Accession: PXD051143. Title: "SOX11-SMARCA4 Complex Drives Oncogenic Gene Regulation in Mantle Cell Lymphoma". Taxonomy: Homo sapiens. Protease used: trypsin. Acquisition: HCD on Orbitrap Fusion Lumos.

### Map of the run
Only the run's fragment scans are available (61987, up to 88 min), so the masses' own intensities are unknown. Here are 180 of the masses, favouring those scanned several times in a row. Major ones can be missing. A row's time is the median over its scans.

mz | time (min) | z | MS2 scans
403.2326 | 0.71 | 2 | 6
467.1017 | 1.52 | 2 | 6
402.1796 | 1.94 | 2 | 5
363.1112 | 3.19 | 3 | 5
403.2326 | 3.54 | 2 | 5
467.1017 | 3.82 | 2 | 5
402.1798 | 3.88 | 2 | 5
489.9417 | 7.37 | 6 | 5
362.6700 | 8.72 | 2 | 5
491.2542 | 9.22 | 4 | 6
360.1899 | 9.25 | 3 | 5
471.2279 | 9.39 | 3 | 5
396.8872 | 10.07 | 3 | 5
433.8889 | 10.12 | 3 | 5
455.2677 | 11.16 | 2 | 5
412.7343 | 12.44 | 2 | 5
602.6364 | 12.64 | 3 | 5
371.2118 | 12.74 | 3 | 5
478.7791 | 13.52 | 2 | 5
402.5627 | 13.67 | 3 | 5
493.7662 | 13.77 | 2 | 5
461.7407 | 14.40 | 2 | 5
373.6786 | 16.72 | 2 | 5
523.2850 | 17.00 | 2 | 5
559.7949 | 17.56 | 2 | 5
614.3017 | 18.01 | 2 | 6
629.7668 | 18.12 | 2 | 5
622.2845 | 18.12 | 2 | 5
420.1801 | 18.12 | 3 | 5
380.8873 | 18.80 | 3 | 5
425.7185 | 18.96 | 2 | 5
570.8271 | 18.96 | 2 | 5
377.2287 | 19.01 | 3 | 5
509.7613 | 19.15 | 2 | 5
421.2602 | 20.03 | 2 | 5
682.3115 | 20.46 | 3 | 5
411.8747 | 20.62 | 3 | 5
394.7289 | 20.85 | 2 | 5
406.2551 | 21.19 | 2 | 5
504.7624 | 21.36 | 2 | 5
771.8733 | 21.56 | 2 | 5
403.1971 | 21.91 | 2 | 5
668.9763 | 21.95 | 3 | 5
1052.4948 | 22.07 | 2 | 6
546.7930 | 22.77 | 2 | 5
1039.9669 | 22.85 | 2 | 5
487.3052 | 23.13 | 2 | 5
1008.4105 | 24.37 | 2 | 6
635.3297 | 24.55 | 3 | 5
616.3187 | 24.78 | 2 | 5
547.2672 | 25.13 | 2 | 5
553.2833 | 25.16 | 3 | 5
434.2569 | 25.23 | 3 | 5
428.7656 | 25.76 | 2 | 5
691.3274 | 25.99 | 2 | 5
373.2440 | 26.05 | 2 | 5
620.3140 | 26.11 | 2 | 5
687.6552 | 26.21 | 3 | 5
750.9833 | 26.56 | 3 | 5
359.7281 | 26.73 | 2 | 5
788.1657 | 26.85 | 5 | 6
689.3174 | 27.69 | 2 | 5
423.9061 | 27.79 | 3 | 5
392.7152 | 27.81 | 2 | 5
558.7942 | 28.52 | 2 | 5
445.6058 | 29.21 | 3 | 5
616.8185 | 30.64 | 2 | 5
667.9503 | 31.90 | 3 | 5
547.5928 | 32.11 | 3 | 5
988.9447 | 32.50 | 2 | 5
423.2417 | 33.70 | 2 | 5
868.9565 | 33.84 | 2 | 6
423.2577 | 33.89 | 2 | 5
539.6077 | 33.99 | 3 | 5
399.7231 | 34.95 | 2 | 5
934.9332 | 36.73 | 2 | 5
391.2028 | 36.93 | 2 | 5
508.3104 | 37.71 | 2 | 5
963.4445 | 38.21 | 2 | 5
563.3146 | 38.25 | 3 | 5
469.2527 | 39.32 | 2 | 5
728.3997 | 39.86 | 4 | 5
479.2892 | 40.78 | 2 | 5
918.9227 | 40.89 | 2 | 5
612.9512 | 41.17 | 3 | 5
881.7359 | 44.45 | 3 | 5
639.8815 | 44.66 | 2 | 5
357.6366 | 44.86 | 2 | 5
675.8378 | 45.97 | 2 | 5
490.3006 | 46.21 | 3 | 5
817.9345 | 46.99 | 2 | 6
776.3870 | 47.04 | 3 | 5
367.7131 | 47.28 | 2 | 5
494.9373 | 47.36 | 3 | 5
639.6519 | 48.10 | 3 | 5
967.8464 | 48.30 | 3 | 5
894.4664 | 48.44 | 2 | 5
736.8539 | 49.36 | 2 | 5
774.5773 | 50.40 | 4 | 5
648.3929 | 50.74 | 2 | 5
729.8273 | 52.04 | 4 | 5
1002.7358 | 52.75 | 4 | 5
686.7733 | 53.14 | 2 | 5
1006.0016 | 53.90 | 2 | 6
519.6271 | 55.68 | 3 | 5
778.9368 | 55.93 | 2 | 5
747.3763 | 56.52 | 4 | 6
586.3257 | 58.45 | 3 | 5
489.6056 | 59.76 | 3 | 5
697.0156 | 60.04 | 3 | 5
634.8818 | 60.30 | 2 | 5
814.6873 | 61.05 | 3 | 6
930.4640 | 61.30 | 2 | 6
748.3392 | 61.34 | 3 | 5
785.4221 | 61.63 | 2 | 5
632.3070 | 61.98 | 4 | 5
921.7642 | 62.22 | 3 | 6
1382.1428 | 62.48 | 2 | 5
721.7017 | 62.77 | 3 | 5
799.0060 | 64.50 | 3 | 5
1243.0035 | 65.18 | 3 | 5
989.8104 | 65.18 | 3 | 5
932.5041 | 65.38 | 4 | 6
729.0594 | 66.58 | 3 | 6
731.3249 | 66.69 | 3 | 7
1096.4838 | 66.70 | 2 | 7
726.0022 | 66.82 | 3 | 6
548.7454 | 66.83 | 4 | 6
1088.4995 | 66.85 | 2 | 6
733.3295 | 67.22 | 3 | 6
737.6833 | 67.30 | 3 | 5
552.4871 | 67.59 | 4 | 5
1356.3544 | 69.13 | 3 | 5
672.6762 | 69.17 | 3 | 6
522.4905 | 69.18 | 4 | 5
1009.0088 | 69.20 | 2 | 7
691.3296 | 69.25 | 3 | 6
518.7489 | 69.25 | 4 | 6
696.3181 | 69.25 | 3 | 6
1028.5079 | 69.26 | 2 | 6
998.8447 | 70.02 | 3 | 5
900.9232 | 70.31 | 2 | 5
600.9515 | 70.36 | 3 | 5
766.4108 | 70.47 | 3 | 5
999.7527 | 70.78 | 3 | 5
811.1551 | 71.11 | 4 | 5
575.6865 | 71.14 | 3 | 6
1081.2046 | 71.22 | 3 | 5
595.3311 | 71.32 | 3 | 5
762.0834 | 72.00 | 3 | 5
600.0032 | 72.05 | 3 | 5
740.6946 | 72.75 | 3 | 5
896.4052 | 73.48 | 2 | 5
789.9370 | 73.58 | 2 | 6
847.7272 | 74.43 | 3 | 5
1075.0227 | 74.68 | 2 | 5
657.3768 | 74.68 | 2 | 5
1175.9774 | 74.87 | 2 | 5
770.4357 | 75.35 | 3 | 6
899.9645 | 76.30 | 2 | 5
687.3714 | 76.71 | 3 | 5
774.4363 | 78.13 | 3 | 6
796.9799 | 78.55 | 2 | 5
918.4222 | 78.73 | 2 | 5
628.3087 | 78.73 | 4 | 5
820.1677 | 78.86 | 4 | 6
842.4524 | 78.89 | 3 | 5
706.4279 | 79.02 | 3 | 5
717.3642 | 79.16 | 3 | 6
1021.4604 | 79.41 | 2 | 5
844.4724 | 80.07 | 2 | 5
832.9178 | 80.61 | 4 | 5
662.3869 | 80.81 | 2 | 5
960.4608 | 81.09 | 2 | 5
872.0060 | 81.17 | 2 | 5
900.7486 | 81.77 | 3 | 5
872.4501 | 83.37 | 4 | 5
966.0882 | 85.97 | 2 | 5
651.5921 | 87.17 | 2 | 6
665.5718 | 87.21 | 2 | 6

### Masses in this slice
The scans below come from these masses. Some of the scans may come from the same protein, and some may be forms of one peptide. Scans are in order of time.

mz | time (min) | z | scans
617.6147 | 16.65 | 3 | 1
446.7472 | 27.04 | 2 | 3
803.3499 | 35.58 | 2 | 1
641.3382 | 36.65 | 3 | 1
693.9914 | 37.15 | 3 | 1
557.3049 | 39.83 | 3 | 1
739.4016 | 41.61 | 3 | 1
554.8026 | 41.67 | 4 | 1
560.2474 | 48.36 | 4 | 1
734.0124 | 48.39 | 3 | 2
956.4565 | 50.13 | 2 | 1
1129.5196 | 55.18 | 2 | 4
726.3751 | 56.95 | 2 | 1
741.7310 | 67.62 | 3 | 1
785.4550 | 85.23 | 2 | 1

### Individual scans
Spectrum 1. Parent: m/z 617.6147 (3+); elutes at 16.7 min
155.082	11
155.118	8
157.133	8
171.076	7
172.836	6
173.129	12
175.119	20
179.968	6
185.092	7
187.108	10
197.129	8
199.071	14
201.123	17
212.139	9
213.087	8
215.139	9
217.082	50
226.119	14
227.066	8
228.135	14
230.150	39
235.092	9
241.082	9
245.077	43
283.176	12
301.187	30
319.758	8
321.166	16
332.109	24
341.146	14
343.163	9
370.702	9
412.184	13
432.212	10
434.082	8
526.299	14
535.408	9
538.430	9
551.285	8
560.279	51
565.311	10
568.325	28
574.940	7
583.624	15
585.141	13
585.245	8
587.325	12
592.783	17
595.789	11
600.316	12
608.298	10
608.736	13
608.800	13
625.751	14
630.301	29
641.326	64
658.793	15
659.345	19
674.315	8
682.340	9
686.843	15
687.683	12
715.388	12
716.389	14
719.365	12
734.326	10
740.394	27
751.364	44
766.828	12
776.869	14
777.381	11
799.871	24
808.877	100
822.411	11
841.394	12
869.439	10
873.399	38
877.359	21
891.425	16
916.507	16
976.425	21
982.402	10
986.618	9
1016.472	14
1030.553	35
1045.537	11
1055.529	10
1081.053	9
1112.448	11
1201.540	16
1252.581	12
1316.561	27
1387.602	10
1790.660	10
Fragment ions: 212.139 -> b2-H2O; 217.082 -> y2-H2O; 230.150 -> b2; 235.092 -> y2; 283.176 -> b3-H2O; 301.187 -> b3; 321.166 -> b6 2+; 332.109 -> y3-H2O; 341.146 -> int. PQD; 343.163 -> int. QDV; 370.702 -> b7 2+; 412.184 -> int. APQD; 526.299 -> b5; 630.301 -> b11 2+; 641.326 -> b6; 686.843 -> b12 2+; 740.394 -> b7; 751.364 -> b13 2+; 766.828 -> y13-H2O 2+; 799.871 -> b14-H2O 2+; 808.877 -> b14 2+; 869.439 -> b8; 873.399 -> b15 2+; 982.402 -> y8; 1016.472 -> b9
ID: TKAPQDVEM[+15.9949]KDLEDES
Reliability: 99%

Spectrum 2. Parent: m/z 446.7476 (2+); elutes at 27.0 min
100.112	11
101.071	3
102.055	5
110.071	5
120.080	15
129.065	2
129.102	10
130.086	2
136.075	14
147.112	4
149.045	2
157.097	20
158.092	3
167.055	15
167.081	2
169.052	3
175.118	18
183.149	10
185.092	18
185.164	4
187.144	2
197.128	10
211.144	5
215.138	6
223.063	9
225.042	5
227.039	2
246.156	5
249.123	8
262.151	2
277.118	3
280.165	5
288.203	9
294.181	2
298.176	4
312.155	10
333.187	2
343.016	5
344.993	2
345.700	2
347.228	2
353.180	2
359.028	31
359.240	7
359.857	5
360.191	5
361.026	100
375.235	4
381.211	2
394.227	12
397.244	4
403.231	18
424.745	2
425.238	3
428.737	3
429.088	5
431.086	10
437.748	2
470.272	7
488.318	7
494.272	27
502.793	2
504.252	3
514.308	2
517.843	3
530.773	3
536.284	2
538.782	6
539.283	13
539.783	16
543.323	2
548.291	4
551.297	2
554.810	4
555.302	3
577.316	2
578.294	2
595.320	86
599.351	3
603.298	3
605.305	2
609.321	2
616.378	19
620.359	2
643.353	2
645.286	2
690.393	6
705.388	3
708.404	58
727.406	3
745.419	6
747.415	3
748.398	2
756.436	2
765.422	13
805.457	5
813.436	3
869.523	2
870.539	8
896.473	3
Fragment ions: 136.075 -> Imm-Y; 157.097 -> a2; 158.092 -> y1-NH3; 167.081 -> b2-H2O; 175.118 -> y1; 185.092 -> b2; 280.165 -> b3-H2O; 298.176 -> b3; 345.700 -> y6-H2O 2+; 381.211 -> b4-H2O; 394.227 -> y7-H2O 2+; 403.231 -> y7 2+; 494.272 -> y4; 578.294 -> y5-NH3; 595.320 -> y5; 690.393 -> y6-H2O; 708.404 -> y6; 805.457 -> y7
ID: SPLTGYVR
Reliability: 99%
Further peaks fit a co-eluting peptide: FEQLISR, charge 2, m/z 446.75; its peaks: 262.151 -> y2; 277.118 -> b2; 375.235 -> y3; 488.318 -> y4; 616.378 -> y5; 745.419 -> y6

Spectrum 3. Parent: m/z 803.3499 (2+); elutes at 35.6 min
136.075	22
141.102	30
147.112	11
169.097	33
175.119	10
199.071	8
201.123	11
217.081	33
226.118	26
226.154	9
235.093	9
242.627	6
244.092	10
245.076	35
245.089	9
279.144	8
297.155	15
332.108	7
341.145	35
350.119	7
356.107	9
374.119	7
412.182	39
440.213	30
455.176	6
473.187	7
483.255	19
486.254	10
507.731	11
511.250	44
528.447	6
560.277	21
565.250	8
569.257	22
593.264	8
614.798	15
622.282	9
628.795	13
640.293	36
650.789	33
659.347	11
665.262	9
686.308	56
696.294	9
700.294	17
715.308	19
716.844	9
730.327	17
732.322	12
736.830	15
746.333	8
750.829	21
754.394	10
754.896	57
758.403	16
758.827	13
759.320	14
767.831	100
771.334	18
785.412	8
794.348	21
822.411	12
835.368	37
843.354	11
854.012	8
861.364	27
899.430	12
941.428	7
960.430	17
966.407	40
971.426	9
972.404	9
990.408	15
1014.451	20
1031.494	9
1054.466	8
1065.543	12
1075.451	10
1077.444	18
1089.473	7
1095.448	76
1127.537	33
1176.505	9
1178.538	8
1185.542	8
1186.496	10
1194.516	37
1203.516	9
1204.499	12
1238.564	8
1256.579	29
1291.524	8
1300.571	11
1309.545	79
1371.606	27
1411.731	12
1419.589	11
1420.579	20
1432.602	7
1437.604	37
Relative to scan 1, this peptide measures about 245.14 Da lighter. The peaks in common include that scan's y2. Shifted by that mass, divided by the ion's charge: that scan's b9 to 771.334 (b7 here), b11 2+ to 507.731 (b9 2+ here), b13 2+ to 628.795 (b11 2+ here), b14 2+ to 686.308 (b12 2+ here), b15 2+ to 750.829 (b13 2+ here).
Fragment ions: 141.102 -> a2; 169.097 -> b2; 217.081 -> y2-H2O; 226.118 -> int. PQ; 235.093 -> y2; 244.092 -> int. QD; 245.076 -> int. ED; 279.144 -> b3-H2O; 297.155 -> b3; 332.108 -> y3-H2O; 341.145 -> int. PQD; 350.119 -> y3; 356.107 -> int. EDE-H2O; 374.119 -> int. EDE; 412.182 -> b4; 440.213 -> int. PQDV; 473.187 -> int. DLED; 483.255 -> a5; 486.254 -> int. KDLE; 507.731 -> b9 2+; 511.250 -> b5; 569.257 -> int. PQDVE; 622.282 -> b6-H2O; 628.795 -> b11 2+; 640.293 -> b6; 686.308 -> b12 2+; 700.294 -> int. PQDVEM; 750.829 -> b13 2+; 758.827 -> y13-H2O 2+; 759.320 -> y13-NH3 2+; 767.831 -> y13 2+; 771.334 -> b7; 794.348 -> precursor-H2O 2+; 835.368 -> y7; 899.430 -> b8; 966.407 -> y8; 1014.451 -> b9; 1077.444 -> y9-H2O; 1095.448 -> y9; 1127.537 -> b10; 1176.505 -> y10-H2O; 1194.516 -> y10; 1238.564 -> b11-H2O; 1256.579 -> b11; 1291.524 -> y11-H2O; 1309.545 -> y11; 1371.606 -> b12; 1419.589 -> y12-H2O; 1420.579 -> y12-NH3; 1437.604 -> y12
ID: APQDVEMKDLEDES
Reliability: 99%

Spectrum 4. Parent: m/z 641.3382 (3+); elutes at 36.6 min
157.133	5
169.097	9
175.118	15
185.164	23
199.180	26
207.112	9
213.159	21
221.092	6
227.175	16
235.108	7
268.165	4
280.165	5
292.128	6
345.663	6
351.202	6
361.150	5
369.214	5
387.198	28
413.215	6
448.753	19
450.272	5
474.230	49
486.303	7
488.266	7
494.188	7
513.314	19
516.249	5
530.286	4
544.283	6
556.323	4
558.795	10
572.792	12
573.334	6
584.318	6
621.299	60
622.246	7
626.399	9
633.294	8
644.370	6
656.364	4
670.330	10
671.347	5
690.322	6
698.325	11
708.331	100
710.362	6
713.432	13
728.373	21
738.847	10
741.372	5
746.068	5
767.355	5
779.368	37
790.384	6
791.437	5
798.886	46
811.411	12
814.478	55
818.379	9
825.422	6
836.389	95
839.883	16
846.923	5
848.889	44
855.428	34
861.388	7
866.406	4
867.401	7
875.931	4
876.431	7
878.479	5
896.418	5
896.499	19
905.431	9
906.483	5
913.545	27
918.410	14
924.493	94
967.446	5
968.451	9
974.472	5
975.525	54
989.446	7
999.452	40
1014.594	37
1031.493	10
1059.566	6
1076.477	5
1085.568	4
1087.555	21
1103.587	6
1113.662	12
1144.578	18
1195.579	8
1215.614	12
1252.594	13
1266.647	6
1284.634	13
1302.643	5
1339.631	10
Fragment ions: 185.164 -> a2; 213.159 -> b2; 486.303 -> y4; 488.266 -> y9 2+; 573.334 -> y5; 644.370 -> y6; 656.364 -> b7; 741.372 -> y14 2+; 791.437 -> y7; 798.886 -> y15 2+; 846.923 -> y16-NH3 2+; 855.428 -> y16 2+; 878.479 -> y8; 975.525 -> y9; 1085.568 -> y10-H2O; 1103.587 -> y10; 1266.647 -> y11
ID: VLIN[+0.9840]GSAYQPSFASPNKK
Reliability: 98%

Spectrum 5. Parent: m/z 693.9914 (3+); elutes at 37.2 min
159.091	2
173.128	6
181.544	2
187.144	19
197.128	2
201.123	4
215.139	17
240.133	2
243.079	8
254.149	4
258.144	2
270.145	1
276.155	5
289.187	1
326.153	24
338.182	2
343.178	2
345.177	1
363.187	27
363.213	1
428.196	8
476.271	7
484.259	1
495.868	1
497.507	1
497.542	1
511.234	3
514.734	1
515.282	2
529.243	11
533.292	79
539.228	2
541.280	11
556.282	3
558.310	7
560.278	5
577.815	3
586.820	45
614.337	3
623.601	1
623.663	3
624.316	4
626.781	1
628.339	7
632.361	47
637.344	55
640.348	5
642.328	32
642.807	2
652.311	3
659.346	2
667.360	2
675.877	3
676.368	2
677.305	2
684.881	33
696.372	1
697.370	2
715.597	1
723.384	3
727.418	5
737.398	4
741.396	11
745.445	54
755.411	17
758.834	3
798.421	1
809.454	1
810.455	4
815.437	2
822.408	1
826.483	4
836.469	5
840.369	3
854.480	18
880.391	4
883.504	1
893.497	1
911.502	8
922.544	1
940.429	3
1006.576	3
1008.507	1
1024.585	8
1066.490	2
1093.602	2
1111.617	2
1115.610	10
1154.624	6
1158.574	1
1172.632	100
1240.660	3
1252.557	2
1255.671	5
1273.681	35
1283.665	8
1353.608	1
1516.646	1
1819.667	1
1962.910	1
Fragment ions: 173.128 -> a2; 201.123 -> b2; 270.145 -> b3-H2O; 338.182 -> y2; 626.781 -> y10 2+; 677.305 -> y11 2+; 758.834 -> y12 2+; 840.369 -> y13 2+; 880.391 -> y7; 940.429 -> y15 2+; 1066.490 -> y8; 1252.557 -> y10; 1353.608 -> y11
ID: SISLYYTGEK[+58.0055]GQNQDYR
Reliability: 40%

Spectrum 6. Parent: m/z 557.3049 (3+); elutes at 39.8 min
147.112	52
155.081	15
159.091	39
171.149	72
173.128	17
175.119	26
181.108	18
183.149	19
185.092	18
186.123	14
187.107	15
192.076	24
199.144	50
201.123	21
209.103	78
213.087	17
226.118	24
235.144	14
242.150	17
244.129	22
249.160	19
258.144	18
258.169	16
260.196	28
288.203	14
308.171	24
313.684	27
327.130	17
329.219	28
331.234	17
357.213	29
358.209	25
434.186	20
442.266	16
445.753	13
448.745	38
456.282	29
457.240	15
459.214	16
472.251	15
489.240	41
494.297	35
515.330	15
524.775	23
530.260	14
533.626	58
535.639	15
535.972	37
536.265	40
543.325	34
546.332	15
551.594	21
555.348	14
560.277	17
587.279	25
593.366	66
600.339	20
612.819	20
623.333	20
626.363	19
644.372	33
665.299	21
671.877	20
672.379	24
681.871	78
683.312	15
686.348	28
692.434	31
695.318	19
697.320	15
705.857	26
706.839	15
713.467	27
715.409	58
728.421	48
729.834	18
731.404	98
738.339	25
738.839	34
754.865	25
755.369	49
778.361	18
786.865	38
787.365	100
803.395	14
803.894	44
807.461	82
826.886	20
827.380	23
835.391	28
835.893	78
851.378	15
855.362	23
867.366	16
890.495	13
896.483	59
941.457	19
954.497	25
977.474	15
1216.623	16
Fragment ions: 147.112 -> y1; 159.091 -> Imm-W; 181.108 -> a2; 209.103 -> b2; 260.196 -> y2; 308.171 -> b3; 533.626 -> y12 3+; 600.339 -> y9 2+; 612.819 -> b10 2+; 681.871 -> y10 2+; 705.857 -> b11 2+; 731.404 -> y11 2+
ID: AHVYLC[+57.0215]NRPLWLK
Reliability: 98%
Further peaks fit a co-eluting peptide: ETNLDSLPLVDTHSK, charge 3, m/z 556.95; its peaks: 472.251 -> y4; 587.279 -> y5; 686.348 -> y6; 896.483 -> y8

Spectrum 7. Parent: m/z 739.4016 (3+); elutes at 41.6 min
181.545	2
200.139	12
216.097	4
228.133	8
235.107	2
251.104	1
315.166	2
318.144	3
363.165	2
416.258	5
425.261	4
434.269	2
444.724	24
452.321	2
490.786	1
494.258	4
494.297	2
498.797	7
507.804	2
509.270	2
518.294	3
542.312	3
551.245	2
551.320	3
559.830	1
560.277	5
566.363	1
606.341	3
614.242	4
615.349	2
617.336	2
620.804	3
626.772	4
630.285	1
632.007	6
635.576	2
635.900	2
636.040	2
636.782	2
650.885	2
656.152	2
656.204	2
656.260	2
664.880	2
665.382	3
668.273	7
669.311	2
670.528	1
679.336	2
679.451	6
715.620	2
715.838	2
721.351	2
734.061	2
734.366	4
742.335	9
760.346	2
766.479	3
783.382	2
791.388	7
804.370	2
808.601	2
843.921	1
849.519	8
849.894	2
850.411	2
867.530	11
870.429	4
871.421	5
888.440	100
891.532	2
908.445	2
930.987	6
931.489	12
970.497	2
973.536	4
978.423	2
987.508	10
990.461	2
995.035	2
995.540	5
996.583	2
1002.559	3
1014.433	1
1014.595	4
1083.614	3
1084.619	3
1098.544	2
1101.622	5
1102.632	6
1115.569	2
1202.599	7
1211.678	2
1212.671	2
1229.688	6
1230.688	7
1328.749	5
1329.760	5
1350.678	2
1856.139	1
Fragment ions: 200.139 -> a2; 216.097 -> int. SQ; 228.133 -> b2; 235.107 -> int. FS; 315.166 -> y5-H2O 2+; 363.165 -> int. FSQ; 425.261 -> b8-H2O 2+; 434.269 -> b8 2+; 444.724 -> y8 2+; 452.321 -> int. IKPL; 494.258 -> y9 2+; 498.797 -> b9-H2O 2+; 507.804 -> b9 2+; 518.294 -> y4; 542.312 -> b10-H2O 2+; 551.320 -> b10 2+; 566.363 -> b5; 606.341 -> b11-H2O 2+; 614.242 -> int. PGSENE; 615.349 -> b11 2+; 664.880 -> b12 2+; 665.382 -> b12 2+ M+1; 679.451 -> b6; 734.366 -> y6; 766.479 -> b7; 791.388 -> y7; 849.519 -> b8-H2O; 867.530 -> b8; 870.429 -> y8-H2O; 871.421 -> y8-NH3; 888.440 -> y8; 930.987 -> y17 2+; 931.489 -> y17 2+ M+1; 987.508 -> y9; 995.035 -> y18 2+; 996.583 -> b9-H2O; 1014.595 -> b9; 1083.614 -> b10-H2O; 1084.619 -> b10-H2O M+1; 1098.544 -> y10-NH3; 1101.622 -> b10; 1102.632 -> b10 M+1; 1115.569 -> y10; 1202.599 -> y11; 1211.678 -> b11-H2O; 1212.671 -> b11-NH3; 1229.688 -> b11; 1230.688 -> b11 M+1; 1328.749 -> b12; 1329.760 -> b12 M+1
ID: NIKPLLSTFSQVPGSENEKK
Reliability: 99%

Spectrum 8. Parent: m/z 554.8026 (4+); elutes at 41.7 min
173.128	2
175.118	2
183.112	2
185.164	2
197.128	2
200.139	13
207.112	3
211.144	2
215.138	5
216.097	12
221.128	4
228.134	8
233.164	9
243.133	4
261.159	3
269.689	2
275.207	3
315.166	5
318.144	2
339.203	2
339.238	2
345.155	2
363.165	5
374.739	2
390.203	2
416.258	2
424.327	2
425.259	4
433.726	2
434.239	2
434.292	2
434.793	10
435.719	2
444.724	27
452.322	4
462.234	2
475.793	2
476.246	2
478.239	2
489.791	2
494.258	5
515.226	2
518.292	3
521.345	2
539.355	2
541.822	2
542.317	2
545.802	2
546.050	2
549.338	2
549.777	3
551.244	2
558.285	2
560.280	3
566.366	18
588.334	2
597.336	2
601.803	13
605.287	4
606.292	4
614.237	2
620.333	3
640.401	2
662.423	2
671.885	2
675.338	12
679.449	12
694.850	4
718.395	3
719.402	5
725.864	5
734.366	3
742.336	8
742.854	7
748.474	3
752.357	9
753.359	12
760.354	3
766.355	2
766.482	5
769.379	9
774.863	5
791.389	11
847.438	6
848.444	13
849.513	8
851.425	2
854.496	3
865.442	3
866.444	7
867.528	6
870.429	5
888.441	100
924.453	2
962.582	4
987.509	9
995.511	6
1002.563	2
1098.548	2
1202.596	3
Same neutral mass as scan 7, at another charge and at about the same time. The peaks in common include scan 7's y4, y6, y7, y8, y8 2+, y9, y9 2+ and y11.
Fragment ions: 197.128 -> int. VP; 200.139 -> a2; 211.144 -> int. PL; 216.097 -> int. SQ; 228.134 -> b2; 275.207 -> y2; 315.166 -> y5-H2O 2+; 339.203 -> b3-NH3; 339.238 -> int. IKP; 345.155 -> int. FSQ-H2O; 363.165 -> int. FSQ; 374.739 -> b7-H2O 2+; 425.259 -> b8-H2O 2+; 435.719 -> y8-H2O 2+; 444.724 -> y8 2+; 452.322 -> int. IKPL; 462.234 -> int. FSQV; 494.258 -> y9 2+; 518.292 -> y4; 542.317 -> b10-H2O 2+; 549.338 -> b5-NH3; 549.777 -> y10-NH3 2+; 558.285 -> y10 2+; 566.366 -> b5; 601.803 -> y11 2+; 614.237 -> int. PGSENE; 662.423 -> b6-NH3; 675.338 -> y12 2+; 679.449 -> b6; 725.864 -> y13 2+; 734.366 -> y6; 748.474 -> b7-H2O; 766.482 -> b7; 769.379 -> y14 2+; 791.389 -> y7; 849.513 -> b8-H2O; 867.528 -> b8; 870.429 -> y8-H2O; 888.441 -> y8; 987.509 -> y9; 1098.548 -> y10-NH3; 1202.596 -> y11
ID: NIKPLLSTFSQVPGSENEKK
Reliability: 99%

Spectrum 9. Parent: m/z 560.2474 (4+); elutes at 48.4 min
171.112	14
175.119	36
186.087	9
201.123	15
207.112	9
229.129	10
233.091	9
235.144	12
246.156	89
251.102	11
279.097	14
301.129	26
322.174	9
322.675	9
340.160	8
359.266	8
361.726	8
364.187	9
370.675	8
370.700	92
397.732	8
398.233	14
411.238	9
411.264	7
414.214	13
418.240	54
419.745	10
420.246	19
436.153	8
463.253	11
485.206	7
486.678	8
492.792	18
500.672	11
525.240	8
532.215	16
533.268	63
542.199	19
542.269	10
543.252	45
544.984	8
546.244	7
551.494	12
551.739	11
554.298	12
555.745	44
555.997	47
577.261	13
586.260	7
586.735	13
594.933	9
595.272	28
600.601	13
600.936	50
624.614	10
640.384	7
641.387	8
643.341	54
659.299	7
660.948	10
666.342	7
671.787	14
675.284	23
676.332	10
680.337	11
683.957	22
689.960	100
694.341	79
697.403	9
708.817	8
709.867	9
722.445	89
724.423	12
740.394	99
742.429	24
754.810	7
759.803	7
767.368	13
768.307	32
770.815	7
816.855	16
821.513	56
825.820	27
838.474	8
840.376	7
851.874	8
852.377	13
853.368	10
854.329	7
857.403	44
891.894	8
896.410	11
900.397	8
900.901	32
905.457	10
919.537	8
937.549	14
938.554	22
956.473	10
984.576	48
Fragment ions: 171.112 -> b2; 175.119 -> y1; 418.240 -> y4; 533.268 -> y5; 555.745 -> precursor-H2O 4+; 555.997 -> precursor-NH3 4+; 660.948 -> y17 3+; 671.787 -> b12 2+; 680.337 -> y6; 689.960 -> y18 3+; 767.368 -> y7; 770.815 -> b14-H2O 2+; 896.410 -> y8
ID: GLSEDTTEETLKESFDGSVR, carrying a calcium ion in place of two protons (+37.947 Da) at an undetermined site
Reliability: 40%

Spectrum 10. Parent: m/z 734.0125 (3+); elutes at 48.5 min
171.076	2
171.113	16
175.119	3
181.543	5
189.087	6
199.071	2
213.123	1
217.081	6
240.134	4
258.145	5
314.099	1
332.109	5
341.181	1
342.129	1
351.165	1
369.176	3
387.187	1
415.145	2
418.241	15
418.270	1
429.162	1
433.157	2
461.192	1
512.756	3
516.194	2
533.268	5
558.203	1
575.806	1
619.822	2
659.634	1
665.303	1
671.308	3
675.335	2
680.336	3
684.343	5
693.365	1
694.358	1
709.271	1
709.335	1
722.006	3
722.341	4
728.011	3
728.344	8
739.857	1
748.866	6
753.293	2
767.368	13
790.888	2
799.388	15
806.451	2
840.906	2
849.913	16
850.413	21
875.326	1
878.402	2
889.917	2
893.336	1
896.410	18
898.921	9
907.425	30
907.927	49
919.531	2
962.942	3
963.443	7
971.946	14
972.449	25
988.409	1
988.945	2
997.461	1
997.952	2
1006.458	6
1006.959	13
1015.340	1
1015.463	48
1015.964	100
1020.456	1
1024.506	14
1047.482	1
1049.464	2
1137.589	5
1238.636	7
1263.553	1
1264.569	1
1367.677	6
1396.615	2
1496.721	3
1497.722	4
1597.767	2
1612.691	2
Fragment ions: 171.113 -> b2; 175.119 -> y1; 189.087 -> int. SE-CO; 199.071 -> int. SE-H2O; 217.081 -> int. SE; 240.134 -> b3-H2O; 258.145 -> b3; 314.099 -> int. SED-H2O; 332.109 -> int. SED; 369.176 -> b4-H2O; 387.187 -> b4; 418.241 -> y4; 433.157 -> int. SEDT; 512.756 -> y9 2+; 533.268 -> y5; 619.822 -> y11 2+; 675.335 -> y12-H2O 2+; 680.336 -> y6; 684.343 -> y12 2+; 728.011 -> precursor-H2O 3+; 728.344 -> precursor-NH3 3+; 739.857 -> y13-H2O 2+; 748.866 -> y13 2+; 767.368 -> y7; 799.388 -> y14 2+; 840.906 -> y15-H2O 2+; 849.913 -> y15 2+; 850.413 -> y15 2+ M+1; 878.402 -> y8-H2O; 896.410 -> y8; 907.425 -> y16 2+; 907.927 -> y16 2+ M+1; 962.942 -> y17-H2O 2+; 971.946 -> y17 2+; 972.449 -> y17 2+ M+1; 1006.458 -> y18-H2O 2+; 1006.959 -> y18-H2O 2+ M+1; 1015.463 -> y18 2+; 1015.964 -> y18 2+ M+1; 1024.506 -> y9; 1137.589 -> y10; 1238.636 -> y11; 1367.677 -> y12; 1496.721 -> y13; 1497.722 -> y13 M+1; 1597.767 -> y14
ID: GLSEDTTEETLKESFDGSVR
Reliability: 99%

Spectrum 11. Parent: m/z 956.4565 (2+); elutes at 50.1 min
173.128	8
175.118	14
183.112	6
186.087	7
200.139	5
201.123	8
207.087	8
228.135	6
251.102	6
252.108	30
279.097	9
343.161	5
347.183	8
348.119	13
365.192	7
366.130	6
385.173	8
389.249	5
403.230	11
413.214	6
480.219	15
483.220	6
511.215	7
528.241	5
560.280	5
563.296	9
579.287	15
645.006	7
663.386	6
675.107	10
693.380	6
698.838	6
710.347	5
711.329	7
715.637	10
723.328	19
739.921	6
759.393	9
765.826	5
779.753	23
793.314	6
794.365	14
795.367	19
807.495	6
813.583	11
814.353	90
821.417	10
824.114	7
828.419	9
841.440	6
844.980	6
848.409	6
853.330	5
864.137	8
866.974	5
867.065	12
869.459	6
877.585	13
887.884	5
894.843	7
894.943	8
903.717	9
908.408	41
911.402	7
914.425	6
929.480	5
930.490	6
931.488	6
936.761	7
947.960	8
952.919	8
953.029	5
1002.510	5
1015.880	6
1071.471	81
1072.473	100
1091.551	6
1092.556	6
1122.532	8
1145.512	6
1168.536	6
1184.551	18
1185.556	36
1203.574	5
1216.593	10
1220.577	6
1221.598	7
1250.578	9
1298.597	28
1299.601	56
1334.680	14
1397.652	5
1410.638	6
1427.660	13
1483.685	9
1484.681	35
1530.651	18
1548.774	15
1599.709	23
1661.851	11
Fragment ions: 173.128 -> a2; 175.118 -> y1; 183.112 -> b2-H2O; 201.123 -> b2; 389.249 -> y3; 413.214 -> int. GQNI; 563.296 -> y4; 710.347 -> b7-H2O; 711.329 -> b7-NH3; 723.328 -> y5; 794.365 -> y6; 841.440 -> b8; 908.408 -> y7; 1071.471 -> y8; 1072.473 -> y8 M+1; 1184.551 -> y9; 1298.597 -> y10; 1483.685 -> y12
ID: LSLDGQNIYNAC[+57.0215]C[+71.0371]TLR
Reliability: 90%

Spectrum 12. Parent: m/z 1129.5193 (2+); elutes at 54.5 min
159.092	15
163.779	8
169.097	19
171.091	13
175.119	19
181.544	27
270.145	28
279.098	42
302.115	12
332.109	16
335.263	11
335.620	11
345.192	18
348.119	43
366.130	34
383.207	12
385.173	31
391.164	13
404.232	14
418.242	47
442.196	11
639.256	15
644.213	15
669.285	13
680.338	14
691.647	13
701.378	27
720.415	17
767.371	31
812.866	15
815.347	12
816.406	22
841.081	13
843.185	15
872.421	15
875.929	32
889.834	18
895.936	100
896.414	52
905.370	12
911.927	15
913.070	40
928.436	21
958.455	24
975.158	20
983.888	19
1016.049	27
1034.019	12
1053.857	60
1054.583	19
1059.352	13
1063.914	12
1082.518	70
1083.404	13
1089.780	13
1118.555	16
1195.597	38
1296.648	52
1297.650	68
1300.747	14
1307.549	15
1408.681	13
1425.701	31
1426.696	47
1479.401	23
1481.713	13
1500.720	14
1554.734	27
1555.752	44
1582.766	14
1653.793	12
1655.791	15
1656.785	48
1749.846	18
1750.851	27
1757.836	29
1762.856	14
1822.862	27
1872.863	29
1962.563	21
Compared with scan 10, this peptide measures about 58.01 Da heavier. Recurring here: scan 10's y1, y4, y6, y7 and y8. Shifted by that mass: scan 10's y9 to 1082.518, y10 to 1195.597, y11 to 1296.648, y12 to 1425.701, y13 to 1554.734.
Fragment ions: 175.119 -> y1; 332.109 -> int. SED; 418.242 -> y4; 680.338 -> y6; 767.371 -> y7; 815.347 -> b8-H2O; 896.414 -> y8; 1082.518 -> y9; 1195.597 -> y10; 1296.648 -> y11; 1297.650 -> y11 M+1; 1425.701 -> y12; 1426.696 -> y12 M+1; 1554.734 -> y13; 1655.791 -> y14
ID: GLSEDTTEETLK[+58.0055]ESFDGSVR
Reliability: 75%

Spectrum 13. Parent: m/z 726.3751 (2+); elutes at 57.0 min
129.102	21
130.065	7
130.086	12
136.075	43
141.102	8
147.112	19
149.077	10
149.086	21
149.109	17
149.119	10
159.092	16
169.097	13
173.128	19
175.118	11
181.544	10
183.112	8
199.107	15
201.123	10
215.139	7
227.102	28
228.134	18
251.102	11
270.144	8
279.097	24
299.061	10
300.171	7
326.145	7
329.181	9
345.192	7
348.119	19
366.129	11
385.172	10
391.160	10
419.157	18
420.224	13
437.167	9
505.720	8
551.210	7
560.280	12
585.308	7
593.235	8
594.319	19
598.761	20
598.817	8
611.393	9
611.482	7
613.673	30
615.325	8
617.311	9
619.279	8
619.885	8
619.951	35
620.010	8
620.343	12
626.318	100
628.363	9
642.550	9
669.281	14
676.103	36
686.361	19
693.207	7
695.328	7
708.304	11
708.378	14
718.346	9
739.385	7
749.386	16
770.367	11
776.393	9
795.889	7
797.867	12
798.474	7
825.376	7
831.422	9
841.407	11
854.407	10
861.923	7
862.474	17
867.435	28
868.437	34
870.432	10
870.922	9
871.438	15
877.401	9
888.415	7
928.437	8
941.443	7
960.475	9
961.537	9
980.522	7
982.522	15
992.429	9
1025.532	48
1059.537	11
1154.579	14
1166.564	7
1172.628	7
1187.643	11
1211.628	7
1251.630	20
Fragment ions: 129.102 -> y1-H2O; 130.086 -> y1-NH3; 136.075 -> Imm-Y; 147.112 -> y1; 173.128 -> a2; 183.112 -> b2-H2O; 201.123 -> b2; 594.319 -> y10-CH4SO 2+; 617.311 -> y10-H2O 2+; 620.343 -> y5; 626.318 -> y10 2+; 749.386 -> y6; 798.474 -> y7-CH4SO; 862.474 -> y7; 928.437 -> b8-H2O; 961.537 -> y8-CH4SO; 1025.532 -> y8; 1154.579 -> y9; 1251.630 -> y10
ID: SLPEYLENM[+15.9949]VIK
Reliability: 99%

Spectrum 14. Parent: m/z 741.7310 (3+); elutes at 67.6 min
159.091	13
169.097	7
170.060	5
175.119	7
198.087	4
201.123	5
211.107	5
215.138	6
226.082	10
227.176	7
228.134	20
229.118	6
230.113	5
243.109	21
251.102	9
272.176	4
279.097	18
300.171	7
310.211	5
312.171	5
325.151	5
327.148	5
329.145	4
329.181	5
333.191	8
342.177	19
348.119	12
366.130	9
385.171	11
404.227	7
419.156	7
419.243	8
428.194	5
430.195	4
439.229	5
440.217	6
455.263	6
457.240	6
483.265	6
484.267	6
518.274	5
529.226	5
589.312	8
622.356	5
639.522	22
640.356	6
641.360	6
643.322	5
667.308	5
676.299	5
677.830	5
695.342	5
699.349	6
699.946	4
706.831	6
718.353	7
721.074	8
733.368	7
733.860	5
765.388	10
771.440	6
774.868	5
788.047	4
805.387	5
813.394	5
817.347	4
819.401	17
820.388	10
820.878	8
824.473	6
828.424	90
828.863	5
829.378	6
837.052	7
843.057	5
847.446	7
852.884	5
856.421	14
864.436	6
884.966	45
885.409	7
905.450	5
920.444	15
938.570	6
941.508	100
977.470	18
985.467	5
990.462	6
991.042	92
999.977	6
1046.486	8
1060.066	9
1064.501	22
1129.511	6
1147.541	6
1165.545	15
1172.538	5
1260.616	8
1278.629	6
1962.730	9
Fragment ions: 175.119 -> y1; 226.082 -> b2-NH3; 243.109 -> b2; 310.211 -> int. PLV; 325.151 -> b3-NH3; 342.177 -> b3; 419.243 -> y3; 455.263 -> b4; 828.424 -> y14 2+; 884.966 -> y15 2+; 941.508 -> y16 2+; 991.042 -> y17 2+
ID: NQVIIPLVLSPDRDEDLMR
Reliability: 90%

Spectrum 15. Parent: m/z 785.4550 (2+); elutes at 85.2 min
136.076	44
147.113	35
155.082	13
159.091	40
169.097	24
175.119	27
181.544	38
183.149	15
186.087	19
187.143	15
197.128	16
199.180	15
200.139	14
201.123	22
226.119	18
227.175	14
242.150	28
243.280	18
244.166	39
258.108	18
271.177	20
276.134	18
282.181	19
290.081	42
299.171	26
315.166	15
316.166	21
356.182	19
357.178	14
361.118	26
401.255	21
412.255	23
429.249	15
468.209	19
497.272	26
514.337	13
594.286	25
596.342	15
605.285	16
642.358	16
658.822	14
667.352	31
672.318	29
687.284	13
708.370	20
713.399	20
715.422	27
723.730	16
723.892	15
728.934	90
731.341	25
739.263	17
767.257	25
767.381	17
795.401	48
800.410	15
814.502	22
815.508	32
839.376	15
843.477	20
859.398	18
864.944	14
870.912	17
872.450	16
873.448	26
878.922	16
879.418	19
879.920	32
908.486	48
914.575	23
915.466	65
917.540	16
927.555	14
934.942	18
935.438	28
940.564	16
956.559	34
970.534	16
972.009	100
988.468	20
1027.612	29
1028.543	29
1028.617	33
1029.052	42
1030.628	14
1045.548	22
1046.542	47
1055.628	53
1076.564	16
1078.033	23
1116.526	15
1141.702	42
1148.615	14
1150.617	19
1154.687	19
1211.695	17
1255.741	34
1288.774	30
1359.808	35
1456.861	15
Fragment ions: 147.113 -> y1; 155.082 -> b2-H2O; 226.119 -> b3-H2O; 244.166 -> y2; 315.166 -> b4; 497.272 -> b6-H2O; 596.342 -> b7-H2O; 715.422 -> y7; 843.477 -> y8; 956.559 -> y9; 1055.628 -> y10; 1154.687 -> y11; 1255.741 -> y12
ID: ATAATVVLQAMGLVPK
Reliability: 90%

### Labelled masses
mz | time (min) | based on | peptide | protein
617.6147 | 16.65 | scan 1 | TKAPQDVEM[+15.9949]KDLEDES | C11orf98
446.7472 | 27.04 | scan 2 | SPLTGYVR | HMG20A
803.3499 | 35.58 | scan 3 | APQDVEMKDLEDES | C11orf98
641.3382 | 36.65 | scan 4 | VLIN[+0.9840]GSAYQPSFASPNKK | SON
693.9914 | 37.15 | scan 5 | SISLYYTGEK[+58.0055]GQNQDYR (only a guess) | NCL, if the peptide is right
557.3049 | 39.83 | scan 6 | AHVYLC[+57.0215]NRPLWLK | EOMES
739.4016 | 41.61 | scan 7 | NIKPLLSTFSQVPGSENEKK | THOC1
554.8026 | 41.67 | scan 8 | NIKPLLSTFSQVPGSENEKK | THOC1
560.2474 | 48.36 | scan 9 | GLSEDTTEETLKESFDGSVR, carrying a calcium ion in place of two protons (+37.947 Da) at an undetermined site (only a guess) | NCL, if the peptide is right
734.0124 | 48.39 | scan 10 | GLSEDTTEETLKESFDGSVR | NCL
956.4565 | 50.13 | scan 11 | LSLDGQNIYNAC[+57.0215]C[+71.0371]TLR | PTBP1
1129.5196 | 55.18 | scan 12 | GLSEDTTEETLK[+58.0055]ESFDGSVR (uncertain) | NCL, if the peptide is right
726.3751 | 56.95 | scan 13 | SLPEYLENM[+15.9949]VIK | THOC1
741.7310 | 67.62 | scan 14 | NQVIIPLVLSPDRDEDLMR | MED8
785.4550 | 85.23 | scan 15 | ATAATVVLQAMGLVPK | SON

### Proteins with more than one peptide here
- Scans 1 and 3: 2 peptides of Uncharacterized protein C11orf98 (C11orf98, E9PRG8). These scans cover residues 108-123 of its 123 residues.
- Scans 4 and 15: 2 peptides of Isoform A of Protein SON (SON, P18583-2). These scans cover residues 2089-2106 and 2110-2125 of its 2140 residues.
- Scans 7, 8 and 13: 2 peptides of THO complex subunit 1 (THOC1, Q96FV9). These scans cover residues 29-48 and 517-528 of its 657 residues.